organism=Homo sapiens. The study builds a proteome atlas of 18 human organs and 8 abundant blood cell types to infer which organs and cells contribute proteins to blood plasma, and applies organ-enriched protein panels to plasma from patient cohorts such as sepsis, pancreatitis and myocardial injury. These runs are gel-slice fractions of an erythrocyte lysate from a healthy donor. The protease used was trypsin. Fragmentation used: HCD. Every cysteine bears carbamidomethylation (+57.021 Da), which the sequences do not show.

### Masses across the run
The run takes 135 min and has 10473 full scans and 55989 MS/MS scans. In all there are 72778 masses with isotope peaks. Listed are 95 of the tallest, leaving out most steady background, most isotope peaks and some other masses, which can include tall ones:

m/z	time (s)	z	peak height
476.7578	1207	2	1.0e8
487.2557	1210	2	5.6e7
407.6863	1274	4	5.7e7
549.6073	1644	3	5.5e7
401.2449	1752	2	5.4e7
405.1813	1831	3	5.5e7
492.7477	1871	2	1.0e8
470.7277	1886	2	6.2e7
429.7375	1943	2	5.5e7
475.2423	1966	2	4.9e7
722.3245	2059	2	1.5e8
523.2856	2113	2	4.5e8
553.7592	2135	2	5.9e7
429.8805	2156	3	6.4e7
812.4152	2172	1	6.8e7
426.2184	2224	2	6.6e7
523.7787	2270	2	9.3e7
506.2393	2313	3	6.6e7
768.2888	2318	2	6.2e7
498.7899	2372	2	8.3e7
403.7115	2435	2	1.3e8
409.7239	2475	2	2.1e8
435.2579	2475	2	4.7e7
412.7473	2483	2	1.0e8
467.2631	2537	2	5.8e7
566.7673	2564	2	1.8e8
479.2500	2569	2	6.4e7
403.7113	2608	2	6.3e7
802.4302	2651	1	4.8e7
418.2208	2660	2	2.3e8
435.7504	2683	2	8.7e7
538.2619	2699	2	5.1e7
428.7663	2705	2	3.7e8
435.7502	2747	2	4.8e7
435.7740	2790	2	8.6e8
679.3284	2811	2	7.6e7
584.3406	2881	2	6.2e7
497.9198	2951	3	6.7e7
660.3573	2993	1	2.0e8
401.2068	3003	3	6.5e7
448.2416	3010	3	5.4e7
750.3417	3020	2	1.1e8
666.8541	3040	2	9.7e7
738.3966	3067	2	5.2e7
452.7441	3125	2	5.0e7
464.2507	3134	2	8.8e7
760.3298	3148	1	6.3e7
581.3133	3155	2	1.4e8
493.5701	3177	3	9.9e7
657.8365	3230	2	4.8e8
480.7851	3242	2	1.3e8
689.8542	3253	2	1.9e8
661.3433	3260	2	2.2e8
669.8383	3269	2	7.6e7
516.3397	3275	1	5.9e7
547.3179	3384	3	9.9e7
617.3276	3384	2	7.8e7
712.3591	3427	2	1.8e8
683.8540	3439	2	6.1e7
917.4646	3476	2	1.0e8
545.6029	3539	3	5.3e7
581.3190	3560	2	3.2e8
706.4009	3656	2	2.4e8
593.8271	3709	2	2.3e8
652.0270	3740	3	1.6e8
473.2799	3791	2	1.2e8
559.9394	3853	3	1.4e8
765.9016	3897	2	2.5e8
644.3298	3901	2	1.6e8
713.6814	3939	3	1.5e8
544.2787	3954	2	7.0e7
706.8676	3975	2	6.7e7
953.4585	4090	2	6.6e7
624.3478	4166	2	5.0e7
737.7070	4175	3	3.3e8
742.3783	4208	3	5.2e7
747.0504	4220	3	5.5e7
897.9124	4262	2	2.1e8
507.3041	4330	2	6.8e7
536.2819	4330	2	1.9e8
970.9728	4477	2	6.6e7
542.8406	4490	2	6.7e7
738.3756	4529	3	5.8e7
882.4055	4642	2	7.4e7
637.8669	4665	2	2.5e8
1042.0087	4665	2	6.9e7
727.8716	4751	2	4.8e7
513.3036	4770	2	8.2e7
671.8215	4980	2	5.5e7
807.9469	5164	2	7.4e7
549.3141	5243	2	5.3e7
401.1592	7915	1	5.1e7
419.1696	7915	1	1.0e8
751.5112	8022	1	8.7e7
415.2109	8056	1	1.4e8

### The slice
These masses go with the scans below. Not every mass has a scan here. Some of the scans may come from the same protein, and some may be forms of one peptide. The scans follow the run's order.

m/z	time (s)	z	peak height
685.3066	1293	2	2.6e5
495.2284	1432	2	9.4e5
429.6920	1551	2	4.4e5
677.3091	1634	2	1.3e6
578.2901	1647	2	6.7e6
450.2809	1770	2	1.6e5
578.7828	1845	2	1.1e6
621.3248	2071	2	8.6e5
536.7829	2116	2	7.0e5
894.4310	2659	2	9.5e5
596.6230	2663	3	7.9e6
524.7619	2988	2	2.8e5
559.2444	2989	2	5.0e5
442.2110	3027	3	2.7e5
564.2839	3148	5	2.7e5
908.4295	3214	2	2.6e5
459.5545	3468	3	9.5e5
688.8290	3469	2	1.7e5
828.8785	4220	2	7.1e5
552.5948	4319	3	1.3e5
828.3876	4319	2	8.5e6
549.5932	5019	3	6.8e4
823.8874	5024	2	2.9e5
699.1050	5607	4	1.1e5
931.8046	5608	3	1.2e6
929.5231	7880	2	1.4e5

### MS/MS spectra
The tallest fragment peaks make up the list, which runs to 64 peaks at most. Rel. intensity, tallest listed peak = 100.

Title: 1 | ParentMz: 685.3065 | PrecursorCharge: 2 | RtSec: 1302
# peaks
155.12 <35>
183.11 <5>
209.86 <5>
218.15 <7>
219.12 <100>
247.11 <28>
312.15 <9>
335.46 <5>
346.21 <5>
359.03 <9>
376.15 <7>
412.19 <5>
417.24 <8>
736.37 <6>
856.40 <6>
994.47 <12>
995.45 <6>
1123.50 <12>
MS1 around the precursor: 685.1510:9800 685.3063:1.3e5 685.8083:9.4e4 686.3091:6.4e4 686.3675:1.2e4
Peak assignments:
  219.12 a2
  247.11 b2
  1123.50 y12
  994.47 y11
  312.15 b3-CH4SO
  417.24 y4
  376.15 b3
  218.15 y2
  736.37 y7
  346.21 y3
  183.11 b2-CH4SO
Possible identities:
* M(+15.99)VEGGGSSTMAQAK (0.90)
Source protein: Uroporphyrinogen decarboxylase (UROD, P06132)

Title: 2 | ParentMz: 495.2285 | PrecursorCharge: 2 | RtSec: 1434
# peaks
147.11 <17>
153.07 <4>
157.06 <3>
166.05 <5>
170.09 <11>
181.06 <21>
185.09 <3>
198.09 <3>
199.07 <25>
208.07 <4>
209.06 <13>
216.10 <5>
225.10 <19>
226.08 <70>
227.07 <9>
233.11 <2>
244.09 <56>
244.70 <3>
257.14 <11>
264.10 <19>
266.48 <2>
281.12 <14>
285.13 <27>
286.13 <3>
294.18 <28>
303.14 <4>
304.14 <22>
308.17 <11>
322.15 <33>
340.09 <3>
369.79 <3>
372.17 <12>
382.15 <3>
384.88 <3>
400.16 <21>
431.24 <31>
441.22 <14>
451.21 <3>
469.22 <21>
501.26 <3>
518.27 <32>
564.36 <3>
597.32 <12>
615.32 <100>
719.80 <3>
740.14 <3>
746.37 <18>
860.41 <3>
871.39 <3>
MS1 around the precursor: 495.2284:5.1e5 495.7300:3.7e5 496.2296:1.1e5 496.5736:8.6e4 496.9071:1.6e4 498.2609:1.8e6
Peak assignments:
  615.32 y5
  226.08 b2-H2O
  244.09 b2
  322.15 int(PSH)
  518.27 y4
  431.24 y3
  294.18 y2
  285.13 int(HF)
  304.14 int(PSH-H2O)
  469.22 int(PSHF)
  225.10 int(SH)
  746.37 y6
  147.11 y1
  597.32 y5-H2O
  372.17 int(SHF)
  308.17 y5++
  257.14 int(HF-CO)
  227.07 b2-NH3
  216.10 a2
  860.41 y7
  185.09 int(PS)
Possible identities:
* ENMPSHFK (0.99)
Source protein: Phosphatidylinositol 5-phosphate 4-kinase type-2 alpha (PIP4K2A, P48426)

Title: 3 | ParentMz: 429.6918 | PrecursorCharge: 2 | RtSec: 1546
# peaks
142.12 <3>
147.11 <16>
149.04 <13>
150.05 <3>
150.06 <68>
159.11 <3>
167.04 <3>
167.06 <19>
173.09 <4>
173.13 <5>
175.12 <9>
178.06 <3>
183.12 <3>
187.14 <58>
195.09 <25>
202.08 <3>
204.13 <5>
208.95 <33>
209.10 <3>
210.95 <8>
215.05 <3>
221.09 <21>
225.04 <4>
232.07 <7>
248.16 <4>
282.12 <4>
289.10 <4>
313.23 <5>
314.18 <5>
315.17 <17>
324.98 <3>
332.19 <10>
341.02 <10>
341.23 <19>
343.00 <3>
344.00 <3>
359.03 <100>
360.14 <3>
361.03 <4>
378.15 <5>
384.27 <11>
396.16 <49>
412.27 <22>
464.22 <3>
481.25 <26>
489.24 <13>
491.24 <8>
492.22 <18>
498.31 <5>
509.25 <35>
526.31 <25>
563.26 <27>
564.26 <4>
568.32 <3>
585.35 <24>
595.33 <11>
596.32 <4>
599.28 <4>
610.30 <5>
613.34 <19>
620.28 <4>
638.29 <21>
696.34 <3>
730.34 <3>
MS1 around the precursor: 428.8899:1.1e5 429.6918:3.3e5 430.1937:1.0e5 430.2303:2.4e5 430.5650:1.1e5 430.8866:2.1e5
Peak assignments:
  150.06 y1
  396.16 b4
  509.25 b5
  481.25 a5
  195.09 b2
  638.29 b6
  221.09 y2
  492.22 b5-NH3
  315.17 int(SNI)
  491.24 b5-H2O
  378.15 b4-H2O
  610.30 a6
  620.28 b6-H2O
  282.12 b3
Possible identities:
* HGSNIEAM (0.99)
Source protein: Acetyl-CoA acetyltransferase, cytosolic (ACAT2, Q9BWD1)

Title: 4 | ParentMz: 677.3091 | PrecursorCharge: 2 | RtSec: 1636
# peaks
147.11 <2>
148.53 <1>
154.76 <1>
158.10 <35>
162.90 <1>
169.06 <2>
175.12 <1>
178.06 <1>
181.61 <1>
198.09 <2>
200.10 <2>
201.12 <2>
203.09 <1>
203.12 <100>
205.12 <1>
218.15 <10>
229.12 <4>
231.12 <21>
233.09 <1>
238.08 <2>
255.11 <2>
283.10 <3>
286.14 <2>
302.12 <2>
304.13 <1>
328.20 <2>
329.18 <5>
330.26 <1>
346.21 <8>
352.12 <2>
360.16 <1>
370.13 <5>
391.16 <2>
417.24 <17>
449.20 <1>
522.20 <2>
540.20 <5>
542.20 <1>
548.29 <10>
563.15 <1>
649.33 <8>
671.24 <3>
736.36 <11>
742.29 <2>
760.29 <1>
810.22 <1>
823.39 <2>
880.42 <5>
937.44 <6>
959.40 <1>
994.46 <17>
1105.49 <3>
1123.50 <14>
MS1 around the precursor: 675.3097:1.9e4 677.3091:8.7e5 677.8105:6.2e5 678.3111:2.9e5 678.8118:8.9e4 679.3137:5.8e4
Against scan 1, the neutral mass is about 15.99 Da lighter. The peaks in common include scan 1's y2, y3, y4, y7, y11 and y12. Moved by the same mass: scan 1's b2 to 231.12, b3 to 360.16.
Peak assignments:
  203.12 a2
  231.12 b2
  994.46 y11
  417.24 y4
  1123.50 y12
  736.36 y7
  218.15 y2
  548.29 y5
  346.21 y3
  649.33 y6
  937.44 y10
  329.18 y3-NH3
  880.42 y9
  229.12 int(VE)
  1105.49 y12-H2O
  201.12 y2-NH3
  328.20 y3-H2O
  823.39 y8
  286.14 int(VEG)
  147.11 y1
  391.16 int(STMA)
  200.10 int(AQ)
  304.13 int(TMA)
  360.16 b3
  233.09 int(TM)
Possible identities:
* MVEGGGSSTMAQAK (0.99)
Source protein: Uroporphyrinogen decarboxylase (UROD, P06132)

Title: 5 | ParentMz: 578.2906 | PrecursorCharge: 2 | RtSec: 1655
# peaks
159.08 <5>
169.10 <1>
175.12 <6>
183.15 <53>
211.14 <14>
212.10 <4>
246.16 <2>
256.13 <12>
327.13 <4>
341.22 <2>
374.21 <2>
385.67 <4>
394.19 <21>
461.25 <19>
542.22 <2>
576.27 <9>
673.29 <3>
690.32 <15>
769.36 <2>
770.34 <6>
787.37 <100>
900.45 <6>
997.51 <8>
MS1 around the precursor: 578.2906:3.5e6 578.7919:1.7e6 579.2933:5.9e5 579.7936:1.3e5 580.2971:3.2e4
Peak assignments:
  787.37 y7
  183.15 int(PL-CO)
  394.19 y7++
  461.25 y4
  690.32 y6
  211.14 int(PL)
  256.13 b3
  576.27 y5
  997.51 y9
  900.45 y8
  175.12 y1
  770.34 y7-NH3
  159.08 b2
  327.13 int(PND)
  385.67 y7-NH3++
  212.10 int(PN)
  673.29 y6-NH3
  246.16 y2
  769.36 y7-H2O
  374.21 y3
  542.22 int(PNDSQ)
  169.10 int(AP)
Possible identities:
* SAPLPNDSQAR (0.99)
Source protein: Phosphatidylinositol 5-phosphate 4-kinase type-2 alpha (PIP4K2A, P48426)

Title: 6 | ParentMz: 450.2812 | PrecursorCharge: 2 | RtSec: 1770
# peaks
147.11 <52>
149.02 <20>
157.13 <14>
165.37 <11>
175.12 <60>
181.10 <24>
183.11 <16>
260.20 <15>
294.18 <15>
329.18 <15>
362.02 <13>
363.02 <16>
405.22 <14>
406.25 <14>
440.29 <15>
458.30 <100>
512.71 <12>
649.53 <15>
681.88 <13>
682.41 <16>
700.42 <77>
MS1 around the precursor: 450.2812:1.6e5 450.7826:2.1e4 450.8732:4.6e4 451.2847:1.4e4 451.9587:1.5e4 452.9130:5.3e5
Peak assignments:
  458.30 y4
  700.42 y6
  147.11 y1
  682.41 y6-H2O
  183.11 b2-NH3
  260.20 y2
  440.29 y4-H2O
  329.18 b3
  406.25 y7-NH3++
Possible identities:
* AKELPTLK (0.99)
Source protein: Phosphatidylinositol 5-phosphate 4-kinase type-2 alpha (PIP4K2A, P48426)

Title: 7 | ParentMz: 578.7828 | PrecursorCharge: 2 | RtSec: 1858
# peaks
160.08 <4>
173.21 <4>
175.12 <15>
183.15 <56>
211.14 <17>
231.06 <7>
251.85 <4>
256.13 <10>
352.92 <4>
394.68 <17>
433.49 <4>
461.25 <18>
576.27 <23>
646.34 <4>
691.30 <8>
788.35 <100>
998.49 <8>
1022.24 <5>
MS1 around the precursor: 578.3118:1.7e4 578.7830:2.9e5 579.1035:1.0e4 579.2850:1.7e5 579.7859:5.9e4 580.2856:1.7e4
Relative to scan 5, this peptide measures about 0.98 Da heavier. Recurring here: scan 5's b3, y1, y4 and y5. Moved by the same mass, divided by the ion's charge: scan 5's y6 to 691.30, y7 to 788.35, y7++ to 394.68, y9 to 998.49.
Peak assignments:
  788.35 y7
  183.15 int(PL-CO)
  576.27 y5
  461.25 y4
  394.68 y7++
  211.14 int(PL)
  175.12 y1
  256.13 b3
  691.30 y6
  998.49 y9
Possible identities:
* SAPLPN(+0.98)DSQAR (0.99)
Source protein: Phosphatidylinositol 5-phosphate 4-kinase type-2 alpha (PIP4K2A, P48426)

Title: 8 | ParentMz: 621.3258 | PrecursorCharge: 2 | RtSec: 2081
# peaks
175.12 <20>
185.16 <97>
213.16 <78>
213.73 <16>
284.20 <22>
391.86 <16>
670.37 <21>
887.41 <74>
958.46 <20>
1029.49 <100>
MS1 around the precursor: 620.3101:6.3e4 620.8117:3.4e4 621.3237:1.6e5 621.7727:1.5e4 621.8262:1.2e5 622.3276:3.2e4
Peak assignments:
  1029.49 y10
  185.16 a2
  213.16 b2
  887.41 y8
  284.20 b3
  670.37 y6
  175.12 y1
  958.46 y9
Possible identities:
* VLAAGCGQNPVR (0.90)
Source protein: Acetyl-CoA acetyltransferase, cytosolic (ACAT2, Q9BWD1)

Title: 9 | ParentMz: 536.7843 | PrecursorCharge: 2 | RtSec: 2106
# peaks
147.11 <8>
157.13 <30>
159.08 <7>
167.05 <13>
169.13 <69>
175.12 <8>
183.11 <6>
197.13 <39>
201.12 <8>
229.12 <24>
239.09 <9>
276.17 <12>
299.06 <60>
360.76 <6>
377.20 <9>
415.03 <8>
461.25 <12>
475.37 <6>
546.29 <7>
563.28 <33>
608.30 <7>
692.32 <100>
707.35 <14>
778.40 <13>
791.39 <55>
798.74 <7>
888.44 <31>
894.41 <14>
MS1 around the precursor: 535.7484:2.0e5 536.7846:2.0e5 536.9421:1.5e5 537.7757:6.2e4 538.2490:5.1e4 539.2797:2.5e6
Peak assignments:
  692.32 y6
  169.13 int(PV-CO)
  791.39 y7
  197.13 int(PV)
  563.28 y5
  888.44 y8
  157.13 a2
  229.12 int(VE)
  276.17 y2
  201.12 int(VE-CO)
  175.12 y1
  159.08 int(GT)
Possible identities:
* ALPVEGTETR (0.99)
Source protein: COP9 signalosome complex subunit 5 (COPS5, Q92905)

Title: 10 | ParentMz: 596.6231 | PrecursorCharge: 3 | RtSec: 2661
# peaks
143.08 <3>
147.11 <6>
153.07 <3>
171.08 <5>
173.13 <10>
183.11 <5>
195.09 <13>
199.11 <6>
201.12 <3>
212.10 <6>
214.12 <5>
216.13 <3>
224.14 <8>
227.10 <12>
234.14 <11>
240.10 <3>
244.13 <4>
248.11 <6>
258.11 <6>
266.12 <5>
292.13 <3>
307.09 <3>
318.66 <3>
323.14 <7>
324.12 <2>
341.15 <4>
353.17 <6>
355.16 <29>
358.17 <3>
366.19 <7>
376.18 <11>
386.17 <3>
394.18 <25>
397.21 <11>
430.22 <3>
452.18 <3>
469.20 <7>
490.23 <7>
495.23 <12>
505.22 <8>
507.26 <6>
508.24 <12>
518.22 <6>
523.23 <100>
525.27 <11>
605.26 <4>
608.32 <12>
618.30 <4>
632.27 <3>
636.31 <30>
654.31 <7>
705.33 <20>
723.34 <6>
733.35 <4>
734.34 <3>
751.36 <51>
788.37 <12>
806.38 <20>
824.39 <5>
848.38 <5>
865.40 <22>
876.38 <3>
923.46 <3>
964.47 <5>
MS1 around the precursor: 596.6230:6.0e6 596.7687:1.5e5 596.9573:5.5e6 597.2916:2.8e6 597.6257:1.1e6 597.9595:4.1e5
Peak assignments:
  523.23 b6
  751.36 y6
  636.31 b7
  355.16 int(PEQ)
  394.18 b5
  865.40 y7
  705.33 b8-H2O
  806.38 b9-H2O
  195.09 b2
  495.23 a6
  227.10 int(PE)
  608.32 a7
  508.24 y4-NH3
  525.27 y4
  376.18 y6++
  397.21 y3
  234.14 y2
  173.13 int(IS-CO)
  505.22 b6-H2O
  654.31 y5
  469.20 int(NPEQ)
  366.19 a5
  323.14 b4
  507.26 y4-H2O
  199.11 y3++
  147.11 y1
  212.10 int(NP)
  723.34 b8
  258.11 int(EQ)
  353.17 b8-H2O++
  518.22 int(PEQY)
  248.11 b3-H2O
  824.39 b9
  848.38 y7-NH3
  266.12 b3
  183.11 int(IS-H2O)
  214.12 int(VN)
  964.47 y8
  341.15 int(NPE)
  618.30 b7-H2O
  605.26 int(PEQYS)
  201.12 int(IS)
  240.10 int(EQ-H2O)
  292.13 int(QY)
  734.34 y6-NH3
  923.46 b10
  318.66 b7++
  216.13 y2-H2O
Possible identities:
* HGAGAEISTVNPEQYSK (0.99)
Source protein: Phosphatidylinositol 5-phosphate 4-kinase type-2 alpha (PIP4K2A, P48426) (or a close relative)

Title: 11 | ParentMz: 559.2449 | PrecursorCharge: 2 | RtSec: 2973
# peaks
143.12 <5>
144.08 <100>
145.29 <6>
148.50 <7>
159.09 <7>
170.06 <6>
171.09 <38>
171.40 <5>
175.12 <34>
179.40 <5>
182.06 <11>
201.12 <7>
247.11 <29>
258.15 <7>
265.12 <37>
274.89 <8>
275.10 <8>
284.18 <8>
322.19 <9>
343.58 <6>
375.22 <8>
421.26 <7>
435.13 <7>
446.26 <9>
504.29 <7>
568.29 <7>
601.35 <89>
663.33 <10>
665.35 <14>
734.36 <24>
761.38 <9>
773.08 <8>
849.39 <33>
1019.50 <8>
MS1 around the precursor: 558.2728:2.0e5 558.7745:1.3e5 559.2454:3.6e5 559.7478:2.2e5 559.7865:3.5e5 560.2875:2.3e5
Peak assignments:
  601.35 y5-CH4SO
  265.12 a2
  175.12 y1
  665.35 y5
  322.19 y2
  761.38 y6-CH4SO
  275.10 b2-H2O
  421.26 y3
  435.13 b3-H2O
  504.29 y4-CH4SO
  568.29 y4
Possible identities:
* EYCPM(+15.99)VFR (0.99)
Source protein: Phosphatidylinositol 5-phosphate 4-kinase type-2 alpha (PIP4K2A, P48426) (or a close relative)

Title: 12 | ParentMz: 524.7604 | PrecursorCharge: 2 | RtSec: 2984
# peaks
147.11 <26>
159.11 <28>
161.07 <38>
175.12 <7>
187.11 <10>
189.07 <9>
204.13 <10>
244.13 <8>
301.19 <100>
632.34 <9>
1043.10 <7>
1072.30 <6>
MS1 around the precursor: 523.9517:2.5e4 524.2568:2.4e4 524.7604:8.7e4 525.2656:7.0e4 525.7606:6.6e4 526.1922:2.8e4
Peak assignments:
  301.19 y3
  161.07 a2
  147.11 y1
  187.11 y2-NH3
  204.13 y2
  189.07 b2
  632.34 y6
Possible identities:
* GMEVTMVPGK (0.99)
Source protein: Uroporphyrinogen decarboxylase (UROD, P06132)

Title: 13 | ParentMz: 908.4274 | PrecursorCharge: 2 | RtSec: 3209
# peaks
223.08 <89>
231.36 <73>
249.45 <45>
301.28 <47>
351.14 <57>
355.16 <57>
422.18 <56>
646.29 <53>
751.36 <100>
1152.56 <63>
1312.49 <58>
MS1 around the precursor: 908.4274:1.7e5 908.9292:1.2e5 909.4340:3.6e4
Peak assignments:
  751.36 y6
  223.08 b2
  1152.56 y10
  351.14 b4
  355.16 int(PEQ)
  422.18 b5
Possible identities:
* (+27.99)-HGAGAEISTVNPEQYSK (0.35)
Source protein: Phosphatidylinositol 5-phosphate 4-kinase type-2 alpha (PIP4K2A, P48426) (or a close relative), if the peptide is right

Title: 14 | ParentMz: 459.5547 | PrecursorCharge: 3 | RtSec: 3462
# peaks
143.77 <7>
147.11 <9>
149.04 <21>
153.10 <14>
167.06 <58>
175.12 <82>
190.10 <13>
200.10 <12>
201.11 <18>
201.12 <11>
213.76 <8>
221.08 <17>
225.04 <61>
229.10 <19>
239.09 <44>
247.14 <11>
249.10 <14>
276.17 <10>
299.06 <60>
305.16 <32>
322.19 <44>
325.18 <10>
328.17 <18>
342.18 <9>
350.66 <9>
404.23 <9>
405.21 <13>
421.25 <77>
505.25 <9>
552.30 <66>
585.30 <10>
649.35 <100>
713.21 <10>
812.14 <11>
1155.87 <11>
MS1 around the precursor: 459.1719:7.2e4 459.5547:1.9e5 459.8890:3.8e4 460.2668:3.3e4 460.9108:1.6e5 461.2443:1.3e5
Compared with scan 11, the neutral mass is about 259.17 Da heavier. Shared peaks include scan 11's y1, y2 and y3.
Peak assignments:
  649.35 y5
  175.12 y1
  421.25 y3
  552.30 y4
  322.19 y2
  305.16 y2-NH3
  229.10 int(PM)
  201.11 int(PM-CO)
  328.17 int(PMV)
  405.21 b3
  247.14 int(VF)
  325.18 y5++
  276.17 b2
  404.23 y3-NH3
Possible identities:
* FKEYCPMVFR (0.99)
Source protein: Phosphatidylinositol 5-phosphate 4-kinase type-2 alpha (PIP4K2A, P48426) (or a close relative)

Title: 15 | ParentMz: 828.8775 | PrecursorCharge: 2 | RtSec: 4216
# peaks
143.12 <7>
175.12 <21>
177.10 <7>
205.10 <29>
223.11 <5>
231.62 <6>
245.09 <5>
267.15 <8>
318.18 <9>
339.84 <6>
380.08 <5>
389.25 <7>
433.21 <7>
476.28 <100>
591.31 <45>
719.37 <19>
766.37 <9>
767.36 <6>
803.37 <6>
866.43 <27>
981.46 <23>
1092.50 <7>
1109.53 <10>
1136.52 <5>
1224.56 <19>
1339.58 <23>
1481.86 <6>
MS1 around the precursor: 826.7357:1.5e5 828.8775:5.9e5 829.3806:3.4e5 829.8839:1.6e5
Peak assignments:
  476.28 y4
  591.31 y5
  205.10 b2
  866.43 y7
  1339.58 y11
  981.46 y8
  175.12 y1
  1224.56 y10
  719.37 y6
  1109.53 y9
  318.18 b3
  177.10 a2
  433.21 b4
  1092.50 y9-NH3
  389.25 y3
Possible identities:
* FGIDDQDFQN(+0.98)SLTR (0.98)
Source protein: Phosphatidylinositol 5-phosphate 4-kinase type-2 alpha (PIP4K2A, P48426)

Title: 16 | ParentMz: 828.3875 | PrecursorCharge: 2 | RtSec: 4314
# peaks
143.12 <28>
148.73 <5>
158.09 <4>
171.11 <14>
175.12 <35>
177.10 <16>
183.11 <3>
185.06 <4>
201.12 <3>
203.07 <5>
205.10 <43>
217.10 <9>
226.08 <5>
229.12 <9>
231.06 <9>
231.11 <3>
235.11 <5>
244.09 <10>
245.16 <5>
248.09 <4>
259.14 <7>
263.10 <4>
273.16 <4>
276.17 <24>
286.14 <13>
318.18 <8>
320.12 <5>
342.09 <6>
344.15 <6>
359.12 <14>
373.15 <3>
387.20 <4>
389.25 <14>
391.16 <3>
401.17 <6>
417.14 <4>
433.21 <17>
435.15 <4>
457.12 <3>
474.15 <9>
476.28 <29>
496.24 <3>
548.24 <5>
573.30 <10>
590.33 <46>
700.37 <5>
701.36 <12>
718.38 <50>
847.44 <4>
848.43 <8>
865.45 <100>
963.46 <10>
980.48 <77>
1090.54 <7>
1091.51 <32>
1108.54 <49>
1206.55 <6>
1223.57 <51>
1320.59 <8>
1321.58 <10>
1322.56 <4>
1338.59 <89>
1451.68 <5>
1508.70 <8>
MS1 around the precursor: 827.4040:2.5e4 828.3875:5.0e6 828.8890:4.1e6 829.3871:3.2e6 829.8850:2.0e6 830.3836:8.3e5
Relative to scan 15, this peptide measures about 0.98 Da lighter. The peaks in common include that scan's b2, b3, b4, y1, y3 and y4. Shifted by that mass: that scan's y5 to 590.33, y6 to 718.38, y7 to 865.45, y8 to 980.48, y9 to 1108.54.
Peak assignments:
  865.45 y7
  1338.59 y11
  980.48 y8
  1223.57 y10
  718.38 y6
  1108.54 y9
  590.33 y5
  205.10 b2
  175.12 y1
  1091.51 y9-NH3
  476.28 y4
  143.12 int(GI-CO)
  276.17 y2
  433.21 b4
  177.10 a2
  389.25 y3
  359.12 int(DDQ)
  171.11 int(GI)
  286.14 int(GID)
  701.36 y6-NH3
  1321.58 y11-NH3
  244.09 int(DQ)
  573.30 y5-NH3
  963.46 y8-NH3
  229.12 int(ID)
  231.06 int(DD)
  474.15 int(DDQD)
  1320.59 y11-H2O
  318.18 b3
  848.43 y7-NH3
  1508.70 y13
  259.14 y2-NH3
  344.15 int(IDD)
  401.17 int(GIDD)
  1206.55 y10-NH3
  1451.68 y12
  548.24 b5
  203.07 int(DD-CO)
  700.37 y6-H2O
  235.11 int(DF-CO)
  263.10 int(DF)
  158.09 y1-NH3
  847.44 y7-H2O
  201.12 int(SL)
  391.16 int(QDF)
  183.11 int(SL-H2O)
Possible identities:
* FGIDDQDFQNSLTR (0.99)
Source protein: Phosphatidylinositol 5-phosphate 4-kinase type-2 alpha (PIP4K2A, P48426)

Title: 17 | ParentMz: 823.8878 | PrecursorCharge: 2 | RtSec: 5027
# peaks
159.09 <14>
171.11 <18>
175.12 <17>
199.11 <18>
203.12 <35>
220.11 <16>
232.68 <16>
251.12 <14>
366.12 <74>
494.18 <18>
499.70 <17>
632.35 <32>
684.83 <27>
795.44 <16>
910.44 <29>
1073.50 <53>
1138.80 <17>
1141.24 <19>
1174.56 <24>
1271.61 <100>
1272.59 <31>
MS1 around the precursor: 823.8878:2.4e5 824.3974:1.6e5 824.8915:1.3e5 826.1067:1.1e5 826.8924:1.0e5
Peak assignments:
  1271.61 y10
  1073.50 y8
  632.35 y5
  910.44 y7
  684.83 y11++
  1174.56 y9
  199.11 int(PT)
  171.11 int(PT-CO)
  175.12 y1
  159.09 W immonium
  251.12 a2
Possible identities:
* FMPPTYYDAWSLR (0.99)
Source protein: Annexin A7 (ANXA7, P20073)

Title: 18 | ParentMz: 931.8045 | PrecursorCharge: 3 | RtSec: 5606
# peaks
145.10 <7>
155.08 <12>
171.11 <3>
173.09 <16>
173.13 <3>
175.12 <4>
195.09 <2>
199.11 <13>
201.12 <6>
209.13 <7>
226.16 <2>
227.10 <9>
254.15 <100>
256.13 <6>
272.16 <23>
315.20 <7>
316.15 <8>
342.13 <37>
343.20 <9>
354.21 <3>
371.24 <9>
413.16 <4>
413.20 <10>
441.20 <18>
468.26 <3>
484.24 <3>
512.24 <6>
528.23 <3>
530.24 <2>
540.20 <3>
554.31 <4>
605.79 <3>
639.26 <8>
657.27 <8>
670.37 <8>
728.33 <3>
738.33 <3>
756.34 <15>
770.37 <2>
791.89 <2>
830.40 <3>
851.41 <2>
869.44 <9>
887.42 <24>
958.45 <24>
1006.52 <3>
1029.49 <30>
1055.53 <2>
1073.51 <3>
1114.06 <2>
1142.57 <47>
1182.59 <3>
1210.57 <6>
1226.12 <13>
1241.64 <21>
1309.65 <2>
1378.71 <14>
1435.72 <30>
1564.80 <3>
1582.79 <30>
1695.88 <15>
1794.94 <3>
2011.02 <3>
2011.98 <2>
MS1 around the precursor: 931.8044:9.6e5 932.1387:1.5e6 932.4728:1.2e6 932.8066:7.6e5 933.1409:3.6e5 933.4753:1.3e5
Compared with scan 8, this peptide measures about 1551.75 Da heavier. Shared peaks include that scan's y1, y6, y8, y9 and y10.
Peak assignments:
  254.15 b3-H2O
  1142.57 y11
  342.13 int(PED)
  1435.72 y14
  1582.79 y15
  1029.49 y10
  887.42 y8
  958.45 y9
  272.16 b3
  1241.64 y12
  441.20 int(PEDV)
  173.09 b2
  1695.88 y16
  1378.71 y13
  1226.12 y23++
  199.11 int(PE-CO)
  155.08 b2-H2O
  227.10 int(PE)
  371.24 y3
  343.20 b4
  657.27 int(PEDVSE)
  316.15 int(VSE)
  670.37 y6
  145.10 a2
  315.20 a4
  201.12 int(TV)
  175.12 y1
  1794.94 y17
  2011.02 y19
  354.21 y3-NH3
  171.11 int(VA)
  173.13 int(TV-CO)
  528.23 int(PEDVS)
  468.26 y4-NH3
  830.40 y7
  791.89 y15++
  1055.53 y20++
  195.09 int(GH)
Possible identities:
* ATVAPEDVSEVIFGHVLAAGCGQNPVR (0.99)
Source protein: Acetyl-CoA acetyltransferase, cytosolic (ACAT2, Q9BWD1)

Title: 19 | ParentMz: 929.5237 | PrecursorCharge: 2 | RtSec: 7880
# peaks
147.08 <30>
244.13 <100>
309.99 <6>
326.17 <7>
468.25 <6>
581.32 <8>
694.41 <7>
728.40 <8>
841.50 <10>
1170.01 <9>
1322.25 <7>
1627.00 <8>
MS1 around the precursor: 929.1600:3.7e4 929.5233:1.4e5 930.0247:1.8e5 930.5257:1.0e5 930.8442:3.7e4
Peak assignments:
  244.13 y2
  147.08 y1
  841.50 b8
  728.40 b7
  326.17 y3-NH3
  468.25 int(PLDAA)
Possible identities:
* FPLDAAIIFSDILVVPQ (0.90)
Source protein: Uroporphyrinogen decarboxylase (UROD, P06132)

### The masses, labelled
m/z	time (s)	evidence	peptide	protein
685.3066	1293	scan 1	M(+15.99)VEGGGSSTMAQAK	UROD
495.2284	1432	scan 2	ENMPSHFK	PIP4K2A
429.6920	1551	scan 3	HGSNIEAM	ACAT2
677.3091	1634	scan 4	MVEGGGSSTMAQAK	UROD
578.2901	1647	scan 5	SAPLPNDSQAR	PIP4K2A
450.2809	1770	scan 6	AKELPTLK	PIP4K2A
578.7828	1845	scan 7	SAPLPN(+0.98)DSQAR	PIP4K2A
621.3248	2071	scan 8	VLAAGCGQNPVR	ACAT2
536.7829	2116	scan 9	ALPVEGTETR	COPS5
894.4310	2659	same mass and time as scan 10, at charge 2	HGAGAEISTVNPEQYSK	PIP4K2A (or a close relative)
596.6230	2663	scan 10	HGAGAEISTVNPEQYSK	PIP4K2A (or a close relative)
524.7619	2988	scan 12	GMEVTMVPGK	UROD
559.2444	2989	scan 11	EYCPM(+15.99)VFR	PIP4K2A (or a close relative)
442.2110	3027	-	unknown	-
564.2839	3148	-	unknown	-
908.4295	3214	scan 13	(+27.99)-HGAGAEISTVNPEQYSK (only a guess)	PIP4K2A (or a close relative), if the peptide is right
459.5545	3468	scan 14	FKEYCPMVFR	PIP4K2A (or a close relative)
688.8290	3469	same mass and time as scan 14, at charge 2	FKEYCPMVFR	PIP4K2A (or a close relative)
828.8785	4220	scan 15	FGIDDQDFQN(+0.98)SLTR	PIP4K2A
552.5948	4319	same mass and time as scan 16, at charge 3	FGIDDQDFQNSLTR	PIP4K2A
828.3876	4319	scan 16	FGIDDQDFQNSLTR	PIP4K2A
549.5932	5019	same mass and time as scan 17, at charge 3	FMPPTYYDAWSLR	ANXA7
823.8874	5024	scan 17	FMPPTYYDAWSLR	ANXA7
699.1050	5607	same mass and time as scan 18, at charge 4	ATVAPEDVSEVIFGHVLAAGCGQNPVR	ACAT2
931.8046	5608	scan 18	ATVAPEDVSEVIFGHVLAAGCGQNPVR	ACAT2
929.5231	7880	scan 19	FPLDAAIIFSDILVVPQ	UROD

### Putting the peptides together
- Scans 1, 4, 12 and 19: 3 peptides of Uroporphyrinogen decarboxylase (UROD, P06132). These scans cover residues 76-92, 95-104 and 165-178 of its 367 residues.
- Scans 2, 5, 6, 7, 10, 11, 14, 15 and 16: 7 peptides of Phosphatidylinositol 5-phosphate 4-kinase type-2 alpha (PIP4K2A, P48426). These scans cover residues 82-99, 105-129, 227-234 and 379-395 of its 406 residues. 3 of the peptides could also come from a close relative. Scan 13 may belong here too.
- Scans 3, 8 and 18: 3 peptides of Acetyl-CoA acetyltransferase, cytosolic (ACAT2, Q9BWD1). These scans cover residues 45-71 and 224-231 of its 397 residues.